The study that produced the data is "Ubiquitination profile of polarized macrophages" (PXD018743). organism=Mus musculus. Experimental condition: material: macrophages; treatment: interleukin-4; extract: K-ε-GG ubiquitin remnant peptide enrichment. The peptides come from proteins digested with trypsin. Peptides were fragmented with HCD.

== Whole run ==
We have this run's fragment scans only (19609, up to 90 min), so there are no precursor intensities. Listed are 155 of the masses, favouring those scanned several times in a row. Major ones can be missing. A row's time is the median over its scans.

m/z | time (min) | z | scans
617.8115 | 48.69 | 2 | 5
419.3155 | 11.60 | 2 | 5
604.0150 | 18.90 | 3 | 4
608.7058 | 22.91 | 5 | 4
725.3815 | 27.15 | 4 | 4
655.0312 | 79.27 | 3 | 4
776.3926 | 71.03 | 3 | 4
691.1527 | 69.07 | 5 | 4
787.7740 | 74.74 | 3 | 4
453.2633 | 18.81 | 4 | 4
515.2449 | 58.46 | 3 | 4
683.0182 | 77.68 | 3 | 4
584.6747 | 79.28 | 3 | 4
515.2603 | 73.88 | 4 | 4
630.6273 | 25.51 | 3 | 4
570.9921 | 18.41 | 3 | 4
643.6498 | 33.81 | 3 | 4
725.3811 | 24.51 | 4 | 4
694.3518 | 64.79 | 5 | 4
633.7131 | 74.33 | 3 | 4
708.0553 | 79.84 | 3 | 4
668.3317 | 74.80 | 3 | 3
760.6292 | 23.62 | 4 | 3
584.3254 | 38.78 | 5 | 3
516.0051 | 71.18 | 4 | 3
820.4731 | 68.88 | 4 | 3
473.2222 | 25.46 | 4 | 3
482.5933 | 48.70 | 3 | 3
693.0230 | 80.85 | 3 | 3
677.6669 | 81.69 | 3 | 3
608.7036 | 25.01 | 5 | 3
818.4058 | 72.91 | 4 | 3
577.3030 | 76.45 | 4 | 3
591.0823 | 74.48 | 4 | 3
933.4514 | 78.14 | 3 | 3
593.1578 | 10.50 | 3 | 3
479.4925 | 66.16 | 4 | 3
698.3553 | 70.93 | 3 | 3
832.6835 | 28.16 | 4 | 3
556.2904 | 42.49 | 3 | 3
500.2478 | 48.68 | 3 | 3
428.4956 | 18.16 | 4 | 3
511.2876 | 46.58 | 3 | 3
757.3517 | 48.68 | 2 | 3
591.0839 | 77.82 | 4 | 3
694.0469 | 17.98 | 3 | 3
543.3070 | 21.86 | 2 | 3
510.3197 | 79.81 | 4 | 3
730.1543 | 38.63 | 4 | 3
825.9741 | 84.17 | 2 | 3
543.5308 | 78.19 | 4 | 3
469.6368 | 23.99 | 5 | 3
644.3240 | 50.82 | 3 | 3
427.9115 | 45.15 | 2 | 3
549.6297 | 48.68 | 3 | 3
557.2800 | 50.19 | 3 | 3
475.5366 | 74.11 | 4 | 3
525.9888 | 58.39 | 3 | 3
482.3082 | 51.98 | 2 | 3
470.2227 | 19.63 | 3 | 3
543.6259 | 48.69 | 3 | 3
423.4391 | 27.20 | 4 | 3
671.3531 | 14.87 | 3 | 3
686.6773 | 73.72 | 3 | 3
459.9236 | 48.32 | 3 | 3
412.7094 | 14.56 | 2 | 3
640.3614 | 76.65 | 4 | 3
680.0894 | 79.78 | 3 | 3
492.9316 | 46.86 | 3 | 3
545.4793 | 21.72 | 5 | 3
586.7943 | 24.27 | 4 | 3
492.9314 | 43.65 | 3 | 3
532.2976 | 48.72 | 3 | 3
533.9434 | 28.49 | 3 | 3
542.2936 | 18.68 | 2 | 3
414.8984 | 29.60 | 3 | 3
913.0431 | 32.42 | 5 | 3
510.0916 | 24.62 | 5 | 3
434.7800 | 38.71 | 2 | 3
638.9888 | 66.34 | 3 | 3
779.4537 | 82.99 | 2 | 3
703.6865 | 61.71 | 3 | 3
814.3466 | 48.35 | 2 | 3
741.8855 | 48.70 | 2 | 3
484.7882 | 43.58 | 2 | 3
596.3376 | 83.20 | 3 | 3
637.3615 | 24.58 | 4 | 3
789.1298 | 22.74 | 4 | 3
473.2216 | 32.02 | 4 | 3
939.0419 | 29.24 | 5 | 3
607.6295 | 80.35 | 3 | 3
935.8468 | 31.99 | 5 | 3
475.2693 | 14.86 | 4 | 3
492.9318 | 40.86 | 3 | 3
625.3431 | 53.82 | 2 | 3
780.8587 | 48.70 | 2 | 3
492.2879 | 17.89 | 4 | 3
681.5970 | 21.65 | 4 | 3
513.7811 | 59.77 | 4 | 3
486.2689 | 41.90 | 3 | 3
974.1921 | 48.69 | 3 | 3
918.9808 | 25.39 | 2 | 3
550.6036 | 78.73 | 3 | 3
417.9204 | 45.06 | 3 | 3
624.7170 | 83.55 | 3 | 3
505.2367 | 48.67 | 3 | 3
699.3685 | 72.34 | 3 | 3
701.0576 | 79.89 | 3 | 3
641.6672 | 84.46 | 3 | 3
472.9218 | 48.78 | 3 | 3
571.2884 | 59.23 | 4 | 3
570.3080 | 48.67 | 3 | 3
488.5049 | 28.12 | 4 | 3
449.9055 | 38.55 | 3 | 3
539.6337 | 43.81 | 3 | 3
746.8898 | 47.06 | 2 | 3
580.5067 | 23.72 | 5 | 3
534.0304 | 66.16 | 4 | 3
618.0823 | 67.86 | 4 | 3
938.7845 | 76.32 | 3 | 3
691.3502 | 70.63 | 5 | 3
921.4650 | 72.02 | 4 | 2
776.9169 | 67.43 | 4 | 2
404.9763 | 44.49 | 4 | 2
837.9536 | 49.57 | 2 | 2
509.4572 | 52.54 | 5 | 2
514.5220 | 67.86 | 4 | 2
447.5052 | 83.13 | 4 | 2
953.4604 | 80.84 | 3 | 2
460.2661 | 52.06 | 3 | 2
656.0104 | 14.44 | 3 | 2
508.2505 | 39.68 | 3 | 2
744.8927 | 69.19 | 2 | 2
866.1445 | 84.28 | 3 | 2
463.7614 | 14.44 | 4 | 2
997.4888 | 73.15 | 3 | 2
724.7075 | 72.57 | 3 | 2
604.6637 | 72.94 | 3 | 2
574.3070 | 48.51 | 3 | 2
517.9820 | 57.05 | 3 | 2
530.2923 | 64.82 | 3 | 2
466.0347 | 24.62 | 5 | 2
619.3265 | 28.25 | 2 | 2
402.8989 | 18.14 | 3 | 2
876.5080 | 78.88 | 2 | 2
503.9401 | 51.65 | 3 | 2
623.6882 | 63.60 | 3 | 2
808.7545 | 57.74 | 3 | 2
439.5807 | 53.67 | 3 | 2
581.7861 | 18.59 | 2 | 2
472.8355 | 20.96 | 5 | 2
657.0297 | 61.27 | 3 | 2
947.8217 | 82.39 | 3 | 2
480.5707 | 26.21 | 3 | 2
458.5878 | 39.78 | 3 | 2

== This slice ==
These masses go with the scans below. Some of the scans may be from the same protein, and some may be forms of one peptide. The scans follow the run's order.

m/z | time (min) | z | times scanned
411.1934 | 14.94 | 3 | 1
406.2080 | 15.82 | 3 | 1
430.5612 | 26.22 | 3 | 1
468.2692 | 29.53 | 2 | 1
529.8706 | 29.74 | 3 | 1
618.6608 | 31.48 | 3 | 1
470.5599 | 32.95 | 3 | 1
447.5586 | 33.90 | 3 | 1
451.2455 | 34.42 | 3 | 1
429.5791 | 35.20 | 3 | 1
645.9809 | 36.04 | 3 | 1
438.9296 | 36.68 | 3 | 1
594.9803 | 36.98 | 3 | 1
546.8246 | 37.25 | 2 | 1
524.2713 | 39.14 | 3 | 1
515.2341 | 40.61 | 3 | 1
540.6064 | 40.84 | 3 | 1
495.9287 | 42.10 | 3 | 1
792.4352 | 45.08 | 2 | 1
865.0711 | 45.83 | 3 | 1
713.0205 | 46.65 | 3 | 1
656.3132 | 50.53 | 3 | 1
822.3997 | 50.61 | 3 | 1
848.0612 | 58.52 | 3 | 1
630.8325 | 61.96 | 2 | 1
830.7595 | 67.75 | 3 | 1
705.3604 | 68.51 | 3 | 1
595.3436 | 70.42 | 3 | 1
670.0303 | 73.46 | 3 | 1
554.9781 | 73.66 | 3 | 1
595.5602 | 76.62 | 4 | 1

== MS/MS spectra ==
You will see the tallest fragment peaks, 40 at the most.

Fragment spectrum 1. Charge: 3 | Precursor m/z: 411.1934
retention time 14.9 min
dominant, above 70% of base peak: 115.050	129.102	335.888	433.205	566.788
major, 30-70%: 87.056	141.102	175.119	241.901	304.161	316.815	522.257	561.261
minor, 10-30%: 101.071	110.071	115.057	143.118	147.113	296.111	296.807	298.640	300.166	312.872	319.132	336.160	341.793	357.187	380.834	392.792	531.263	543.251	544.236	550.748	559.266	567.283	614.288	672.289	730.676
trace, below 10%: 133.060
Ions assigned: a2 at 87.06 | Imm-Q at 101.07 | b2 at 115.05 | y1 at 175.12 | internal GK(+114.04) at 300.17 | y2 at 304.16 | b6++ at 336.16 | b3 at 357.19 | y3 at 433.21 | b5 at 543.25 | y4-NH3 at 544.24 | y8-NH3++ at 550.75 | y8++ at 559.27 | y4 at 561.26 | y5-NH3 at 672.29
Best candidate: GGK(+114.04)ADQQEER
Estimated confidence: high, 99%
Also possible: nothing close

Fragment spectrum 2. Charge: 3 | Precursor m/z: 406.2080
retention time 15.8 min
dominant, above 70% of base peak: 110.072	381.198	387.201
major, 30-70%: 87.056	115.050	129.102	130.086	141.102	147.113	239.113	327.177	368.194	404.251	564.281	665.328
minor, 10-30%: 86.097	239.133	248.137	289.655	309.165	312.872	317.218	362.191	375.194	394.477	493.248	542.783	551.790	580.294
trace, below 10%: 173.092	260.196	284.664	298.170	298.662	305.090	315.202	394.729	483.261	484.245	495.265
Ions assigned: Imm-L/I at 86.10 | Imm-H at 110.07 | y1-H2O at 129.10 | y1-NH3 at 130.09 | y1 at 147.11 | b2 at 239.11 | y2 at 260.20 | internal C(+57.02)SG at 305.09 | y3 at 317.22 | y4 at 404.25 | y5 at 564.28 | y6 at 665.33
Best candidate: HTAK(+114.04)TC(+57.02)SGLK
Estimated confidence: high, 99%
Also possible: nothing close

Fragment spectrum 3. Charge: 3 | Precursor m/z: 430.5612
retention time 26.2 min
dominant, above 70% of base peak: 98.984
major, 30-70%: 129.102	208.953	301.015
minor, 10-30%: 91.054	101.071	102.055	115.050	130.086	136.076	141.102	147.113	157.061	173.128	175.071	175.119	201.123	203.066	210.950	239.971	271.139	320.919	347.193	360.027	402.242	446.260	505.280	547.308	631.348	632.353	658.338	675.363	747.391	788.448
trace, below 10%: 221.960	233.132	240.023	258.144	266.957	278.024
Ions assigned: Imm-Q at 101.07 | Imm-E at 102.06 | y1-H2O at 129.10 | y1-NH3 at 130.09 | y1 at 147.11 | a2 at 175.07 | b2 at 203.07 | y2-H2O at 258.14 | y3 at 347.19 | y4 at 446.26 | y5 at 547.31 | y6-NH3 at 658.34 | y6 at 675.36 | y7 at 788.45
Best candidate: SDGK(+114.04)LQTVAEK
Estimated confidence: high, 99%
Also possible: nothing close

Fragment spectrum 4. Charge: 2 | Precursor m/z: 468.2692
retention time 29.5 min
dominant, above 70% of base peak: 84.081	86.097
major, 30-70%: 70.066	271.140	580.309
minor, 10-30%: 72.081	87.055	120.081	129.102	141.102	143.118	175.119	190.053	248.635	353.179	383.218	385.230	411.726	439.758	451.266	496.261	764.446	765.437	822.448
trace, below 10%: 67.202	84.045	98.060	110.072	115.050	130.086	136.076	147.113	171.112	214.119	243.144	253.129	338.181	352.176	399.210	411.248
Ions assigned: Imm-E-H2O at 84.05 | Imm-K-NH3 at 84.08 | Imm-L/I at 86.10 | a1 at 87.06 | Imm-Y at 136.08 | y1 at 175.12 | y6++ at 411.25 | y3 at 451.27 | y4 at 580.31
Best candidate: NLKEYIR
Estimated confidence: very low, 35%
Also possible: NLKEYLR (very low, 35%)

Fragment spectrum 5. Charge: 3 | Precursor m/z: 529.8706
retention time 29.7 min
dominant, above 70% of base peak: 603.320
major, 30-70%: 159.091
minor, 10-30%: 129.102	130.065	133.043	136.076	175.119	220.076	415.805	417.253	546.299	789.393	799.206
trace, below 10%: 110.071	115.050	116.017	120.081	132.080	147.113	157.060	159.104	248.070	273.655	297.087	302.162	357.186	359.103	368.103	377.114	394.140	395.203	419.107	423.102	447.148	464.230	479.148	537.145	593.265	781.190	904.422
Ions assigned: a1 at 133.04 | Imm-W at 159.09 | y1 at 175.12 | a2 at 220.08 | b2 at 248.07 | y3++ at 273.66 | y4++ at 302.16 | b3-H2O at 359.10 | b3 at 377.11 | y5++ at 395.20 | y2 at 417.25 | internal C(+57.02)M(+15.99)D at 423.10 | b4 at 537.15 | y3 at 546.30 | y4 at 603.32 | b6-H2O at 781.19 | y5 at 789.39 | b6 at 799.21 | y6 at 904.42
Best candidate: C(+57.02)SEC(+57.02)M(+15.99)DWGEK(+114.04)R
Estimated confidence: high, 99%
Also possible: nothing close

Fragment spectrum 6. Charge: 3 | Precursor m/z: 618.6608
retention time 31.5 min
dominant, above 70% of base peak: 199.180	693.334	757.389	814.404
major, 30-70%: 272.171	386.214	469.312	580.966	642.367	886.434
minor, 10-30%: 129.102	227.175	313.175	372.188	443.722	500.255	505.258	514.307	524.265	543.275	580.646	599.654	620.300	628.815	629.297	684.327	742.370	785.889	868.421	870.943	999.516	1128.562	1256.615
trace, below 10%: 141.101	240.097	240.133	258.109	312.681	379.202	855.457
Ions assigned: a2 at 199.18 | b2 at 227.18 | internal EQ-H2O at 240.10 | internal EQ at 258.11 | y2 at 272.17 | y5-NH3++ at 313.18 | internal K(+114.04)E at 372.19 | y6++ at 379.20 | y3 at 386.21 | y7++ at 443.72 | b3 at 469.31 | y4 at 514.31 | y12+++ at 543.28 | y13+++ at 580.97 | y10-NH3++ at 620.30 | y10++ at 628.82 | y5 at 642.37 | y11-H2O++ at 684.33 | y11++ at 693.33 | y6 at 757.39 | y12++ at 814.40 | b6 at 855.46 | y7-H2O at 868.42 | y13++ at 870.94 | y7 at 886.43 | y8 at 999.52 | y9 at 1128.56 | y10 at 1256.62
Best candidate: LLK(+114.04)EQEIEDQKNPR
Estimated confidence: high, 99%
Also possible: nothing close

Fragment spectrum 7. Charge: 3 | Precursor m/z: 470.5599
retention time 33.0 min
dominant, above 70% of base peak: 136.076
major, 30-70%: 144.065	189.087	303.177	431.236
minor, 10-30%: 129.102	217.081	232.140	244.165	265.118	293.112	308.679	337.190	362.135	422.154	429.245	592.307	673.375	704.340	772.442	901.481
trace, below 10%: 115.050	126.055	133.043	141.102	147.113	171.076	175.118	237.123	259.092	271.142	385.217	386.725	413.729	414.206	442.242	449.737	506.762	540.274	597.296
Ions assigned: Imm-Y at 136.08 | y1 at 175.12 | a2 at 189.09 | b2 at 217.08 | y2 at 232.14 | internal TY-CO at 237.12 | internal EE at 259.09 | internal TY at 265.12 | internal YE at 293.11 | y3 at 303.18 | y5++ at 337.19 | b3-H2O at 362.14 | y6++ at 386.73 | y4-NH3 at 414.21 | internal YEE at 422.15 | y4 at 431.24 | y7-H2O++ at 442.24 | y8-H2O++ at 506.76 | y9++ at 597.30 | y5 at 673.38 | y6 at 772.44 | y7 at 901.48
Best candidate: DTYEEVK(+114.04)QAGR
Estimated confidence: high, 99%
Also possible: nothing close

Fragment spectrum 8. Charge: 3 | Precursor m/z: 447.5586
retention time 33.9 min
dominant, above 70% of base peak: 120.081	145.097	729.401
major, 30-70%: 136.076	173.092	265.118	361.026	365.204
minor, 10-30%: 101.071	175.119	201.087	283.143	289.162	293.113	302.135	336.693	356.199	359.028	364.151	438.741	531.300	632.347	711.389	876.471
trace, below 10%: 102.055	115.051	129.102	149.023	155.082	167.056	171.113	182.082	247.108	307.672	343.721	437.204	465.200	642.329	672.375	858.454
Ions assigned: Imm-E at 102.06 | Imm-F at 120.08 | Imm-Y at 136.08 | a2 at 145.10 | b2-H2O at 155.08 | b2 at 173.09 | y1 at 175.12 | internal AE at 201.09 | internal EY-CO at 265.12 | y2 at 289.16 | internal EY at 293.11 | b3 at 302.14 | y4-H2O++ at 307.67 | y5-H2O++ at 356.20 | internal AEY at 364.15 | y5++ at 365.20 | a4 at 437.20 | y6++ at 438.74 | b4 at 465.20 | y3 at 531.30 | y4 at 632.35 | y5-H2O at 711.39 | y5 at 729.40 | y6-H2O at 858.45 | y6 at 876.47
Best candidate: TAEYFPTK(+114.04)NR
Estimated confidence: high, 99%
Also possible: nothing close

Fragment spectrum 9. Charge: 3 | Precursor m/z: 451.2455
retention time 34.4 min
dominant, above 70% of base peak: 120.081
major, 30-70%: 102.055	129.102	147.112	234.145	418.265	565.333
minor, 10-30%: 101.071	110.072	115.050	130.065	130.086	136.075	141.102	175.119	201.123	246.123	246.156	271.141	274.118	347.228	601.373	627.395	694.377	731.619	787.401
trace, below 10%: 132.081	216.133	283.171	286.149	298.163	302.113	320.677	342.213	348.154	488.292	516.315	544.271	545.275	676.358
Ions assigned: Imm-Q at 101.07 | Imm-E at 102.06 | Imm-F at 120.08 | y1-H2O at 129.10 | y1-NH3 at 130.09 | y1 at 147.11 | y4-NH3++ at 201.12 | y2-H2O at 216.13 | y2 at 234.15 | y5++ at 283.17 | b5-H2O++ at 320.68 | b2 at 342.21 | y3 at 347.23 | internal EFA at 348.15 | y4 at 418.27 | y5 at 565.33 | y6 at 694.38 | b6 at 787.40
Best candidate: VK(+114.04)QSTEFAISK
Estimated confidence: high, 99%
Also possible: nothing close

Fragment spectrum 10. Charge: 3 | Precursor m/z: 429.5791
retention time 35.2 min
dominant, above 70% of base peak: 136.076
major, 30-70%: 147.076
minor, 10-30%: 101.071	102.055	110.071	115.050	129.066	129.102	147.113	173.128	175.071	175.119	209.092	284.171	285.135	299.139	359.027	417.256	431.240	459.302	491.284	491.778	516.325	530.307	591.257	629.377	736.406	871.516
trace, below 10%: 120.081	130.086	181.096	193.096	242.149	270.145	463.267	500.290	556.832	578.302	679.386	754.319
Ions assigned: Imm-Q at 101.07 | Imm-H at 110.07 | Imm-F at 120.08 | y1-H2O at 129.10 | y1-NH3 at 130.09 | a2 at 147.08 | y1 at 147.11 | b2 at 175.07 | b3-H2O at 270.15 | y2 at 284.17 | y3 at 431.24 | y7-NH3++ at 491.78 | y7++ at 500.29 | y4 at 530.31 | y8++ at 556.83 | y5 at 629.38 | y6 at 871.52
Best candidate: SSIQK(+114.04)VVFHK
Estimated confidence: high, 99%
Also possible: nothing close

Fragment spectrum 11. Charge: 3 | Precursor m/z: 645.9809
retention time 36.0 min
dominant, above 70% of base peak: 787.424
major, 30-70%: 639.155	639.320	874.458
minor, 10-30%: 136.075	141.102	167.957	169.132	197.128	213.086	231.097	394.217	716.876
Ions assigned: internal PV-CO at 169.13 | internal PV at 197.13 | a2 at 231.10 | y6++ at 394.22 | y12++ at 716.88 | y6 at 787.42 | y7 at 874.46
Best candidate: EETGSPVFSQSPATK(+114.04)EK
Estimated confidence: low, 45%
Also possible: EETGSPVFSQSPATKEK(+114.04) (very low, 10%)

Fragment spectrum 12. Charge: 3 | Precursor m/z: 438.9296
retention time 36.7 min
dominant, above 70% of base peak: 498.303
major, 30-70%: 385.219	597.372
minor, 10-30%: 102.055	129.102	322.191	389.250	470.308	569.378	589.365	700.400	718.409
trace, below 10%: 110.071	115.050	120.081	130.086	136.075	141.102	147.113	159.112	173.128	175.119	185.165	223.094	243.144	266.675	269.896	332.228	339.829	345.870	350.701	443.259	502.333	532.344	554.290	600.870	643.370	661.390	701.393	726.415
Ions assigned: Imm-E at 102.06 | b2-NH3++ at 120.08 | y1-H2O at 129.10 | y1-NH3 at 130.09 | y1 at 147.11 | y5-H2O++ at 350.70 | b3 at 385.22 | y2 at 389.25 | internal SLK(+114.04) at 443.26 | a4 at 470.31 | b4 at 498.30 | y3 at 502.33 | a5 at 569.38 | y4 at 589.37 | b5 at 597.37 | y5-H2O at 700.40 | y5 at 718.41 | b6 at 726.42
Best candidate: RVELVESLK(+114.04)K
Estimated confidence: high, 99%
Also possible: nothing close

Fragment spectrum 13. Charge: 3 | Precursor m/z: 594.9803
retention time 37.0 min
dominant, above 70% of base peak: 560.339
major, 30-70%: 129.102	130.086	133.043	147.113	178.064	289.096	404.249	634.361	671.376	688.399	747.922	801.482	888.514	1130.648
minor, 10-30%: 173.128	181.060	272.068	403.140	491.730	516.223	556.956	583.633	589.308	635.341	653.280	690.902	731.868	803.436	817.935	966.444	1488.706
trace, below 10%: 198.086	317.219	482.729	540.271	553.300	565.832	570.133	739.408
Ions assigned: y1-H2O at 129.10 | y1-NH3 at 130.09 | a1 at 133.04 | y1 at 147.11 | b2-NH3 at 272.07 | b2 at 289.10 | y3 at 317.22 | b3 at 403.14 | y4 at 404.25 | b7-H2O++ at 482.73 | b7++ at 491.73 | b4 at 516.22 | y6 at 560.34 | y10++ at 565.83 | prec-NH3+++ at 589.31 | y11++ at 634.36 | b5 at 653.28 | y7-NH3 at 671.38 | y7 at 688.40 | y12++ at 690.90 | y13-NH3++ at 739.41 | y13++ at 747.92 | y8 at 801.48 | y14-NH3++ at 803.44 | y9 at 888.51 | y10 at 1130.65
Best candidate: C(+57.02)QNIHK(+114.04)SLQGVSGLK
Estimated confidence: high, 99%
Also possible: nothing close

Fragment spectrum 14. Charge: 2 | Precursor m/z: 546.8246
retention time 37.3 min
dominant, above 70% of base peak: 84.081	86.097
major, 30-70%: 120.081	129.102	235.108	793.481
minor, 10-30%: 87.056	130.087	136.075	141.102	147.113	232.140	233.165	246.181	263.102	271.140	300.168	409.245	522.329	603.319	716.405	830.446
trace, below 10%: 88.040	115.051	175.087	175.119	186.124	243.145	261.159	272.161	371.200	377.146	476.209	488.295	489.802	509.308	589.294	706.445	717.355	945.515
Ions assigned: Imm-K-NH3 at 84.08 | Imm-L/I at 86.10 | y1-H2O at 129.10 | y1-NH3 at 130.09 | Imm-Y at 136.08 | y1 at 147.11 | y2 at 246.18 | internal SAI at 272.16 | b2 at 300.17 | y3 at 409.25 | y8-H2O++ at 509.31 | y4 at 522.33 | y6 at 706.45 | y7 at 793.48 | b7-NH3 at 830.45
Best candidate: GK(+114.04)SAILYVK
Estimated confidence: high, 99%
Also possible: nothing close

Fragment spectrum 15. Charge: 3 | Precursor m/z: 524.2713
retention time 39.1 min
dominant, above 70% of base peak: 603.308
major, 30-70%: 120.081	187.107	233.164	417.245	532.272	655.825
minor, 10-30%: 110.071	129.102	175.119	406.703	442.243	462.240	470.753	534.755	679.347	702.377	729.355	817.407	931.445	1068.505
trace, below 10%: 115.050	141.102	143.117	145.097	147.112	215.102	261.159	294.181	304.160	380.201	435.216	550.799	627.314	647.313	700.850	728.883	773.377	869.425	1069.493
Ions assigned: Imm-H at 110.07 | Imm-F at 120.08 | y1 at 175.12 | internal DV-CO at 187.11 | internal DV at 215.10 | a2 at 233.16 | b2 at 261.16 | y2 at 304.16 | internal K(+114.04)H at 380.20 | y3 at 417.25 | b6++ at 435.22 | y4 at 532.27 | y9++ at 534.76 | y5 at 603.31 | y10-NH3++ at 647.31 | y10++ at 655.83 | y6 at 702.38 | y11++ at 729.36 | y7 at 817.41 | b6 at 869.43 | y8 at 931.45 | y9 at 1068.51
Best candidate: LFK(+114.04)HNDVADLER
Estimated confidence: high, 99%
Also possible: nothing close

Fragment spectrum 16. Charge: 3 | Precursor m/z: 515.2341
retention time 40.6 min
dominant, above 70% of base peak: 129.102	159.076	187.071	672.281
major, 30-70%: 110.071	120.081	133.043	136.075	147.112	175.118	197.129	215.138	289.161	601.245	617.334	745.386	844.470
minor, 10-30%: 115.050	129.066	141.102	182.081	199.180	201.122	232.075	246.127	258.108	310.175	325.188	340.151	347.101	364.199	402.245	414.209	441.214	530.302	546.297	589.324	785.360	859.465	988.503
Ions assigned: y1-H2O at 129.10 | Imm-C(cam) at 133.04 | Imm-Y at 136.08 | y1 at 147.11 | y2 at 310.18 | b3 at 414.21 | y3 at 441.21 | y4 at 601.25 | y5 at 672.28 | y6 at 785.36
Best candidate: NGK(+114.04)TEDLAC(+57.02)MYK
Estimated confidence: high, 99%
Also possible: nothing close

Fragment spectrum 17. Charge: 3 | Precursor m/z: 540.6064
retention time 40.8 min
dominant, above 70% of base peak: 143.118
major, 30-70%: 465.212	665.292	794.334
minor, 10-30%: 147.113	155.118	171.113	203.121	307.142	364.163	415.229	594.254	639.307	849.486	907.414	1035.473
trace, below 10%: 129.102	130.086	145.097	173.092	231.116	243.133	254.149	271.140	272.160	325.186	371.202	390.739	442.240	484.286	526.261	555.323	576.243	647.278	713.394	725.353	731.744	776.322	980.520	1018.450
Ions assigned: y1-H2O at 129.10 | y1-NH3 at 130.09 | a2 at 143.12 | internal TA-CO at 145.10 | y1 at 147.11 | b2 at 171.11 | internal TA at 173.09 | internal LE at 243.13 | b3-H2O at 254.15 | b3 at 272.16 | y2 at 307.14 | b4-H2O at 325.19 | y3 at 364.16 | internal K(+114.04)Q at 371.20 | internal TAK(+114.04) at 415.23 | internal AK(+114.04)Q at 442.24 | y4 at 465.21 | internal K(+114.04)QL at 484.29 | internal AK(+114.04)QL at 555.32 | y5-H2O at 576.24 | y5 at 594.25 | y10++ at 639.31 | y6-H2O at 647.28 | y6 at 665.29 | b6 at 713.39 | y12++ at 725.35 | y7-H2O at 776.32 | y7 at 794.33 | y8 at 907.41 | y9-NH3 at 1018.45 | y9 at 1035.47
Best candidate: GLTAK(+114.04)QLEAETGC(+57.02)K
Estimated confidence: high, 99%
Also possible: nothing close

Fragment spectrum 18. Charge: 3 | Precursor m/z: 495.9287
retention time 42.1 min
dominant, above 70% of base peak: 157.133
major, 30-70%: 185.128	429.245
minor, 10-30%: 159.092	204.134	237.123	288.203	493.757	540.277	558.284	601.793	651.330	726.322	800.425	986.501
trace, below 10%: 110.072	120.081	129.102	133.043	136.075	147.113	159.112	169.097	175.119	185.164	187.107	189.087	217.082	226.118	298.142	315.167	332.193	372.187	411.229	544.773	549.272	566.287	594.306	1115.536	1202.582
Ions assigned: y1-H2O at 129.10 | y1 at 147.11 | a2 at 157.13 | Imm-W at 159.09 | b2 at 185.13 | y2-NH3 at 187.11 | internal SE-CO at 189.09 | y2 at 204.13 | internal SE at 217.08 | internal PQ at 226.12 | y3-NH3 at 315.17 | y3 at 332.19 | internal K(+114.04)E at 372.19 | y4 at 429.25 | y7++ at 493.76 | y5-H2O at 540.28 | y8-H2O++ at 549.27 | y5 at 558.28 | y9++ at 601.79 | y10++ at 651.33 | y6 at 800.43 | y7 at 986.50 | y9 at 1202.58
Best candidate: ALVSEWK(+114.04)EPQGK
Estimated confidence: high, 99%
Also possible: nothing close

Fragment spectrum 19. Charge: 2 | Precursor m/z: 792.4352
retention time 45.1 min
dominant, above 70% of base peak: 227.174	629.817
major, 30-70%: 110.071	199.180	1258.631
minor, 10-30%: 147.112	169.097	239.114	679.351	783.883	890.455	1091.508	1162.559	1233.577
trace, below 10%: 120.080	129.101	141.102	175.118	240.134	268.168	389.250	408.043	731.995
Ions assigned: y1-H2O at 129.10 | internal PA-CO at 141.10 | y1 at 147.11 | internal PA at 169.10 | a2 at 199.18 | b2 at 227.17 | internal PAA at 240.13 | y2 at 389.25 | y11++ at 629.82 | y12++ at 679.35 | y7 at 890.46 | y11 at 1258.63
Best candidate: LLVPAAEGEDSLK(+114.04)K
Estimated confidence: fairly high, 90%
Also possible: nothing close

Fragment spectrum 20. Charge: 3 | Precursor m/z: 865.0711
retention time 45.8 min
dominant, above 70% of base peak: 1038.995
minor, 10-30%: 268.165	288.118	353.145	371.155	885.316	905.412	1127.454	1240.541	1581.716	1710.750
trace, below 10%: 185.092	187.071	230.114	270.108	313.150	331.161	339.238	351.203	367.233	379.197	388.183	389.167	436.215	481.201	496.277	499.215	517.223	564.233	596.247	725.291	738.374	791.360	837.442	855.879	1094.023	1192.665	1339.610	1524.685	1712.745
Ions assigned: b2 at 187.07 | internal TQ at 230.11 | internal PGI at 268.17 | b3-H2O at 270.11 | b3 at 288.12 | internal TTQ-H2O at 313.15 | internal TTQ at 331.16 | internal PGIV at 367.23 | b4-H2O at 371.16 | b4 at 389.17 | y4 at 436.22 | internal PGIVE at 496.28 | b5-H2O at 499.22 | b5 at 517.22 | y8++ at 564.23 | y5 at 596.25 | y6 at 725.29 | y13++ at 791.36 | y14++ at 855.88 | y7 at 885.32 | y15++ at 905.41 | y18++ at 1039.00 | y19-H2O++ at 1094.02 | y8 at 1127.45 | y9 at 1240.54 | y10 at 1339.61 | y12 at 1524.69 | y13 at 1581.72 | y14 at 1710.75
Best candidate: AN(+0.98)TTQPGIVEGGQVLK(+114.04)C(+57.02)EC(+57.02)SSSR
Estimated confidence: fairly high, 90%
Also possible: nothing close

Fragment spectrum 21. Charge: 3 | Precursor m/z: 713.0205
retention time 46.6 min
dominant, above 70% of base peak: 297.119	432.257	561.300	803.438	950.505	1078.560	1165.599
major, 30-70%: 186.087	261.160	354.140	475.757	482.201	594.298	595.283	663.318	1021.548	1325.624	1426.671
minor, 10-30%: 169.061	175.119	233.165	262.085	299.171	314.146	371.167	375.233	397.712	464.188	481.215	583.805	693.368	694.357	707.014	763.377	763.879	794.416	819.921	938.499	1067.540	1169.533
Ions assigned: b2-NH3 at 169.06 | y1 at 175.12 | b2 at 186.09 | internal TC(+57.02) at 262.09 | b3-NH3 at 297.12 | internal GQL at 299.17 | b3 at 314.15 | b4-NH3 at 354.14 | b4 at 371.17 | y3 at 375.23 | y4 at 432.26 | y7++ at 475.76 | b5-H2O at 481.22 | b5-NH3 at 482.20 | y5 at 561.30 | b6-H2O at 594.30 | b6-NH3 at 595.28 | y11++ at 663.32 | b7-H2O at 693.37 | b7-NH3 at 694.36 | prec-H2O+++ at 707.01 | y13++ at 763.38 | y13++ 13C at 763.88 | b8-H2O at 794.42 | y6 at 803.44 | y14++ at 819.92 | y7 at 950.51 | y8 at 1021.55 | y9 at 1078.56 | y10 at 1165.60 | b12-H2O at 1169.53 | y11 at 1325.62 | y12 at 1426.67
Best candidate: QGQGQLVTC(+57.02)SGAFK(+114.04)EGSLR
Estimated confidence: high, 99%
Also possible: nothing close

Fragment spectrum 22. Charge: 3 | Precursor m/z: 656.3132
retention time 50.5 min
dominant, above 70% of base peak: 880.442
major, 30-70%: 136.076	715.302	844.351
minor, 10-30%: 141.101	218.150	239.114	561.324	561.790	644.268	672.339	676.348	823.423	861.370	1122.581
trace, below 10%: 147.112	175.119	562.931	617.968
Ions assigned: y1 at 147.11 | y2 at 218.15 | b2 at 239.11 | y5 at 561.32 | y9++ at 561.79 | b5 at 644.27 | y6 at 676.35 | b6 at 715.30 | y7 at 823.42 | b7 at 844.35 | y8 at 880.44 | y9 at 1122.58
Best candidate: HTFEEAEK(+114.04)GFDETLAK picked at isotope +1
Estimated confidence: high, 99%
Also possible: nothing close

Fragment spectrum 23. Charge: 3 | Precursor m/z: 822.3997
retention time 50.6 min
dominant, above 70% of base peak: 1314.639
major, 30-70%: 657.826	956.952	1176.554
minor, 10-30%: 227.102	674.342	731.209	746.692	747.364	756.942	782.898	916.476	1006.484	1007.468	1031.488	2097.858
Ions assigned: internal PE at 227.10 | y10++ at 657.83 | y6 at 674.34 | y18+++ at 746.69 | y12++ at 782.90 | y7 at 916.48 | y15++ at 956.95 | y16++ at 1006.48 | y20++ at 1176.55 | y10 at 1314.64
Best candidate: IGGPEVTSC(+57.02)HLPWDK(+114.04)TETAPR
Estimated confidence: fairly high, 90%
Also possible: nothing close

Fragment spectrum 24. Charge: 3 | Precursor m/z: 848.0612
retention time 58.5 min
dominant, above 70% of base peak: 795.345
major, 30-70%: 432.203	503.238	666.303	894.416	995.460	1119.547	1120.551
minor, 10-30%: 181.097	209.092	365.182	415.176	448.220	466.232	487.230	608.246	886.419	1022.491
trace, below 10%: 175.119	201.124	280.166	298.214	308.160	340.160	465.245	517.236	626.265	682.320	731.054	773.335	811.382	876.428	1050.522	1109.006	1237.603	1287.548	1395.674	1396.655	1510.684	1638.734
Ions assigned: y1 at 175.12 | internal TV at 201.12 | b2-H2O at 209.09 | b3-H2O at 308.16 | b4-H2O at 365.18 | y3-NH3 at 415.18 | y3 at 432.20 | b5-H2O at 466.23 | y4 at 503.24 | b6-H2O at 626.27 | y5 at 666.30 | b7-H2O at 773.34 | y6 at 795.35 | y14++ at 876.43 | b8-H2O at 886.42 | y7 at 894.42 | y8 at 995.46 | y18++ at 1109.01 | y9 at 1237.60 | y11 at 1395.67 | y12 at 1510.68 | y13 at 1638.73
Best candidate: EPVGTC(+57.02)FLQDGTK(+114.04)TVEYAPC(+57.02)R
Estimated confidence: high, 99%
Also possible: nothing close

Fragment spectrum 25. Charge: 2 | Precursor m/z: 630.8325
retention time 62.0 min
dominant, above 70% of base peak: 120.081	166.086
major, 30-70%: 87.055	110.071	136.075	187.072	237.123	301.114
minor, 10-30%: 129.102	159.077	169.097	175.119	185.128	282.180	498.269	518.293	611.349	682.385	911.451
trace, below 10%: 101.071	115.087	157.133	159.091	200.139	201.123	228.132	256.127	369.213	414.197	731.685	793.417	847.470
Ions assigned: Imm-N at 87.06 | Imm-F at 120.08 | internal AL-CO at 157.13 | a2 at 159.08 | y1 at 166.09 | internal PA at 169.10 | internal AL at 185.13 | b2 at 187.07 | internal NI-CO at 200.14 | internal NI at 228.13 | y2 at 237.12 | internal SPA at 256.13 | internal PAL at 282.18 | b3 at 301.11 | internal SPAL at 369.21 | b4 at 414.20 | internal K(+114.04)SPA at 498.27 | y5 at 518.29 | y7 at 847.47 | b8 at 911.45
Best candidate: DANIK(+114.04)SPALAF
Estimated confidence: high, 99%
Also possible: nothing close

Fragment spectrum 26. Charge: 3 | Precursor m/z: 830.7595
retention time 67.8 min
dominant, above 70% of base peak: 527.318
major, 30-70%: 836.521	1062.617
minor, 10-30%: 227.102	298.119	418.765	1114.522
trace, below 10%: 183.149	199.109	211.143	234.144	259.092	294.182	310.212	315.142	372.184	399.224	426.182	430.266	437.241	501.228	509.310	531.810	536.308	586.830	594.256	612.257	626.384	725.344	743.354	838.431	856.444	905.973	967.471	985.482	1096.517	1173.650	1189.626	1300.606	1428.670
Ions assigned: internal PL-CO at 183.15 | internal PE-CO at 199.11 | internal PL at 211.14 | internal PE at 227.10 | y2 at 234.14 | internal EE at 259.09 | internal VPP at 294.18 | internal PLV at 310.21 | internal WQ at 315.14 | b2 at 372.18 | y8++ at 418.77 | y4 at 430.27 | internal PEPL at 437.24 | b3 at 501.23 | y5-H2O at 509.31 | y5 at 527.32 | y10++ at 531.81 | internal PEPLV at 536.31 | y11-H2O++ at 586.83 | b4-H2O at 612.26 | y6 at 626.38 | b5-H2O at 725.34 | b5 at 743.35 | y8 at 836.52 | b6-H2O at 838.43 | b6 at 856.44 | b7-H2O at 967.47 | b7 at 985.48 | y10 at 1062.62 | b8-H2O at 1096.52 | b8 at 1114.52 | y11-NH3 at 1173.65 | b9 at 1300.61 | b10 at 1428.67
Best candidate: EK(+114.04)EELIEEWQPEPLVPPVSK
Estimated confidence: high, 99%
Also possible: nothing close

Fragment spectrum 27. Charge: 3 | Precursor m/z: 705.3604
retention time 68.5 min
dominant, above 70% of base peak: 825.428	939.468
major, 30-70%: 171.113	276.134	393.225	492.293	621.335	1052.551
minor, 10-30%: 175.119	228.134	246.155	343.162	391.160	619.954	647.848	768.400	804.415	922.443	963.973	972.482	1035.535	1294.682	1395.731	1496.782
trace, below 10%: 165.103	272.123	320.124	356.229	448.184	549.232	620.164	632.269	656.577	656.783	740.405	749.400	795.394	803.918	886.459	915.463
Ions assigned: b2 at 171.11 | y1 at 175.12 | b3 at 228.13 | y2 at 246.16 | internal VGD at 272.12 | internal FQ at 276.13 | internal GDF at 320.12 | b4 at 343.16 | internal K(+114.04)L at 356.23 | internal DFQ at 391.16 | y3 at 393.23 | internal GDFQ at 448.18 | y4 at 492.29 | y5 at 621.34 | y10++ at 647.85 | y6 at 768.40 | y13-H2O++ at 803.92 | y13-NH3++ at 804.42 | y7 at 825.43 | y14++ at 886.46 | y8-NH3 at 922.44 | y8 at 939.47 | y16-NH3++ at 963.97 | y16++ at 972.48 | y9-NH3 at 1035.54 | y9 at 1052.55 | y10 at 1294.68 | y11 at 1395.73 | y12 at 1496.78
Best candidate: AVGDFQTTK(+114.04)LNGFEVFAR
Estimated confidence: high, 99%
Also possible: nothing close

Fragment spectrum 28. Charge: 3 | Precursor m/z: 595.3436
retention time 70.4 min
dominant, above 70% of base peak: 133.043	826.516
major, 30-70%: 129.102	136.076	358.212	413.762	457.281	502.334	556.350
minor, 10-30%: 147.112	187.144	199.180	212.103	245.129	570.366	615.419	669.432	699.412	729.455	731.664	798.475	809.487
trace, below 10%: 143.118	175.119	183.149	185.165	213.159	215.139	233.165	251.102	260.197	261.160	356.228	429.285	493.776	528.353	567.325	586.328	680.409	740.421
Ions assigned: y1-H2O at 129.10 | Imm-C(cam) at 133.04 | y1 at 147.11 | internal LV-CO at 185.17 | internal PN at 212.10 | internal LV at 213.16 | internal FL-CO at 233.17 | internal PF at 245.13 | y2 at 260.20 | internal FL at 261.16 | internal LK(+114.04) at 356.23 | internal PFL at 358.21 | y6++ at 413.76 | a4 at 429.29 | b4 at 457.28 | y7++ at 493.78 | y3 at 502.33 | a5 at 528.35 | b5 at 556.35 | internal PNLK(+114.04) at 567.33 | internal PFLVL at 570.37 | y4 at 615.42 | b6 at 669.43 | internal PNLK(+114.04)L at 680.41 | internal PFLVLE at 699.41 | y5 at 729.46 | b7 at 798.48 | y6-NH3 at 809.49 | y6 at 826.52
Best candidate: VPFLVLEC(+57.02)PNLK(+114.04)LK
Estimated confidence: high, 99%
Also possible: nothing close

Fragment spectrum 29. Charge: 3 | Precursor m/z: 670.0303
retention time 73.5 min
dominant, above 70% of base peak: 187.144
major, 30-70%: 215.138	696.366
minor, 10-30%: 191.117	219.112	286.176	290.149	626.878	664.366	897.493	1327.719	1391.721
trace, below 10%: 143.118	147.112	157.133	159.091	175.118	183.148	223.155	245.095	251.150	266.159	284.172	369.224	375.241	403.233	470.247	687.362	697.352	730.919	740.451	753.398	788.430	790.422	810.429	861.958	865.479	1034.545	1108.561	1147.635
Ions assigned: y1 at 147.11 | Imm-W at 159.09 | a2 at 187.14 | internal AF-CO at 191.12 | b2 at 215.14 | internal AF at 219.11 | internal IH-CO at 223.16 | internal PM(+15.99) at 245.10 | internal IH at 251.15 | y2-H2O at 266.16 | y2 at 284.17 | b3 at 286.18 | internal AFA at 290.15 | internal LAFA at 403.23 | y3 at 470.25 | y11-CH4SO++ at 664.37 | y11-H2O++ at 687.36 | y11++ at 696.37 | y13++ at 788.43 | y14++ at 861.96 | y7 at 897.49 | y8 at 1034.55 | y9 at 1147.64 | y11-CH4SO at 1327.72 | y11 at 1391.72
Best candidate: TLAFAIPM(+15.99)IHSVLQWHK
Estimated confidence: high, 99%
Also possible: nothing close

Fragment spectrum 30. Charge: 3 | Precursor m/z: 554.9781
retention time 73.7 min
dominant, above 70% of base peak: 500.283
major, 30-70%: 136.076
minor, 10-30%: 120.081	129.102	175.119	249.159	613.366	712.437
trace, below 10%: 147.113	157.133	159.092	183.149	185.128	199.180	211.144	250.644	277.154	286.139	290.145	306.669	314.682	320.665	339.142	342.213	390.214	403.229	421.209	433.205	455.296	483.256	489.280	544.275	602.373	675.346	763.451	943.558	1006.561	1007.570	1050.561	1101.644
Ions assigned: Imm-F at 120.08 | Imm-Y at 136.08 | y1 at 175.12 | internal IP-CO at 183.15 | internal IP at 211.14 | a2 at 249.16 | y4++ at 250.64 | b2 at 277.15 | internal DGL at 286.14 | y2 at 290.15 | internal K(+114.04)V at 342.21 | internal FK(+114.04) at 390.21 | y3 at 403.23 | internal DGLF at 433.21 | internal K(+114.04)VI at 455.30 | y4-NH3 at 483.26 | internal FK(+114.04)V at 489.28 | y4 at 500.28 | b5-H2O at 544.28 | y5 at 613.37 | y6 at 712.44 | b8 at 1050.56 | y8 at 1101.64
Best candidate: LYDGLFK(+114.04)VIPLDR
Estimated confidence: high, 99%
Also possible: nothing close

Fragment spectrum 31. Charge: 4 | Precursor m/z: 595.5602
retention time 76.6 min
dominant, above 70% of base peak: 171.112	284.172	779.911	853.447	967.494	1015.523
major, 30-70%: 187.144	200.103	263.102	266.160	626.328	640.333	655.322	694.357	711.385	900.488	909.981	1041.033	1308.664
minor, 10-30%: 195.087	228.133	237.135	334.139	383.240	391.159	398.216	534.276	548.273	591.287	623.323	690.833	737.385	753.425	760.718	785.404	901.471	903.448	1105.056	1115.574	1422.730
Ions assigned: b2 at 171.11 | internal GH at 195.09 | internal AGA at 200.10 | b3 at 228.13 | internal HV at 237.14 | internal FD at 263.10 | y2-H2O at 266.16 | y2 at 284.17 | internal AFD at 334.14 | y3 at 383.24 | internal GAFD at 391.16 | internal LFH at 398.22 | b17+++ at 623.32 | y10++ at 626.33 | y5 at 640.33 | y17+++ at 694.36 | y12++ at 711.39 | y6 at 753.43 | y20+++ at 760.72 | y13++ at 779.91 | y14++ at 853.45 | y7 at 900.49 | y15-NH3++ at 901.47 | y15++ at 909.98 | y16++ at 967.49 | y8 at 1015.52 | y17++ at 1041.03 | y19++ at 1105.06 | y11 at 1308.66
Best candidate: VAGAFDLFHIGHVDFLQEVHK
Estimated confidence: high, 99%
Also possible: nothing close

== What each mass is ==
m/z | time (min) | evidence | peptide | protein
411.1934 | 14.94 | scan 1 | GGK(+114.04)ADQQEER | Ddx24
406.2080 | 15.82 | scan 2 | HTAK(+114.04)TC(+57.02)SGLK | Nfam1
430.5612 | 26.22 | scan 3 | SDGK(+114.04)LQTVAEK | Ddb1
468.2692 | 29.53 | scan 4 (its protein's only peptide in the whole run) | NLKEYIR (only a guess) | Oog1, if the peptide is right (rests on one peptide)
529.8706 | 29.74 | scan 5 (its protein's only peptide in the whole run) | C(+57.02)SEC(+57.02)M(+15.99)DWGEK(+114.04)R | Tmem50a (rests on one peptide)
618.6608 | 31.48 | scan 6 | LLK(+114.04)EQEIEDQKNPR | Sptlc1
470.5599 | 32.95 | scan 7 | DTYEEVK(+114.04)QAGR | Pcyt2
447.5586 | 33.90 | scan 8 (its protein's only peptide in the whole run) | TAEYFPTK(+114.04)NR | Cercam (rests on one peptide)
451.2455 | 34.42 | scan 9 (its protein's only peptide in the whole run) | VK(+114.04)QSTEFAISK | Mtmr10 (rests on one peptide)
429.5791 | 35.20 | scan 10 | SSIQK(+114.04)VVFHK | Rragc (or a close relative)
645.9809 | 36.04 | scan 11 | EETGSPVFSQSPATK(+114.04)EK (only a guess) | Nfam1, if the peptide is right
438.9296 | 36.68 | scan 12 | RVELVESLK(+114.04)K | Aup1
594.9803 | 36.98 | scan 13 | C(+57.02)QNIHK(+114.04)SLQGVSGLK | Sptlc1
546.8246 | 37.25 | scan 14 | GK(+114.04)SAILYVK | Itgav
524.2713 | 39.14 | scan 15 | LFK(+114.04)HNDVADLER | Sptlc1
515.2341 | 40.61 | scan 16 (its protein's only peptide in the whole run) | NGK(+114.04)TEDLAC(+57.02)MYK | Cul3 (rests on one peptide)
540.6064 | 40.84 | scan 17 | GLTAK(+114.04)QLEAETGC(+57.02)K | Qki
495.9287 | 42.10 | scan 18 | ALVSEWK(+114.04)EPQGK | Ddb1
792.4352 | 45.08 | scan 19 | LLVPAAEGEDSLK(+114.04)K | Qki
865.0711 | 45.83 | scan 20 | AN(+0.98)TTQPGIVEGGQVLK(+114.04)C(+57.02)EC(+57.02)SSSR | Itgav
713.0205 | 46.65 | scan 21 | QGQGQLVTC(+57.02)SGAFK(+114.04)EGSLR | Ddb1
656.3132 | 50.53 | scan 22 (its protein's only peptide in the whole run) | HTFEEAEK(+114.04)GFDETLAK picked at isotope +1 | Mtor (rests on one peptide)
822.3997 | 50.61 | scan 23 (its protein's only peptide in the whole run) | IGGPEVTSC(+57.02)HLPWDK(+114.04)TETAPR | Mark4 (rests on one peptide)
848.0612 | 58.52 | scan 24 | EPVGTC(+57.02)FLQDGTK(+114.04)TVEYAPC(+57.02)R | Itgav
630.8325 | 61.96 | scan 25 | DANIK(+114.04)SPALAF | Qki
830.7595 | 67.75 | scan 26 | EK(+114.04)EELIEEWQPEPLVPPVSK | Sptlc1
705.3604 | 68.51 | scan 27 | AVGDFQTTK(+114.04)LNGFEVFAR | Itgav
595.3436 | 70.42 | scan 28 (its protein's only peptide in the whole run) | VPFLVLEC(+57.02)PNLK(+114.04)LK | Ostc (rests on one peptide)
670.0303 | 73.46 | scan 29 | TLAFAIPM(+15.99)IHSVLQWHK | Ddx24
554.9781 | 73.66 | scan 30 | LYDGLFK(+114.04)VIPLDR | Ddb1
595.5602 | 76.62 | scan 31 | VAGAFDLFHIGHVDFLQEVHK | Pcyt2

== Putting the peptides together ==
- Scans 1 and 29: 2 peptides of ATP-dependent RNA helicase DDX24 (Ddx24, Q9ESV0). These scans cover residues 245-261 and 770-779 of its 857 residues.
- Scans 3, 18, 21 and 30: 4 peptides of DNA damage-binding protein 1 (Ddb1, Q3U1J4). These scans cover residues 135-147, 370-388, 485-496 and 854-864 of its 1140 residues.
- Scans 6, 13, 15 and 26: 4 peptides of Serine palmitoyltransferase 1 (Sptlc1, O35704). These scans cover residues 56-75, 208-233 and 370-384 of its 473 residues.
- Scans 7 and 31: 2 peptides of Ethanolamine-phosphate cytidylyltransferase (Pcyt2, Q922E4). These scans cover residues 124-134 and 236-256 of its 404 residues.
- Scans 14, 20, 24 and 27: 4 peptides of Integrin alpha-V (Itgav, P43406). These scans cover residues 73-95, 153-173, 352-369 and 918-926 of its 1044 residues.
- Scans 17, 19 and 25: 3 peptides of KH domain-containing RNA-binding protein QKI (Qki, Q9QYS9). These scans cover residues 107-120, 178-191 and 206-216 of its 341 residues.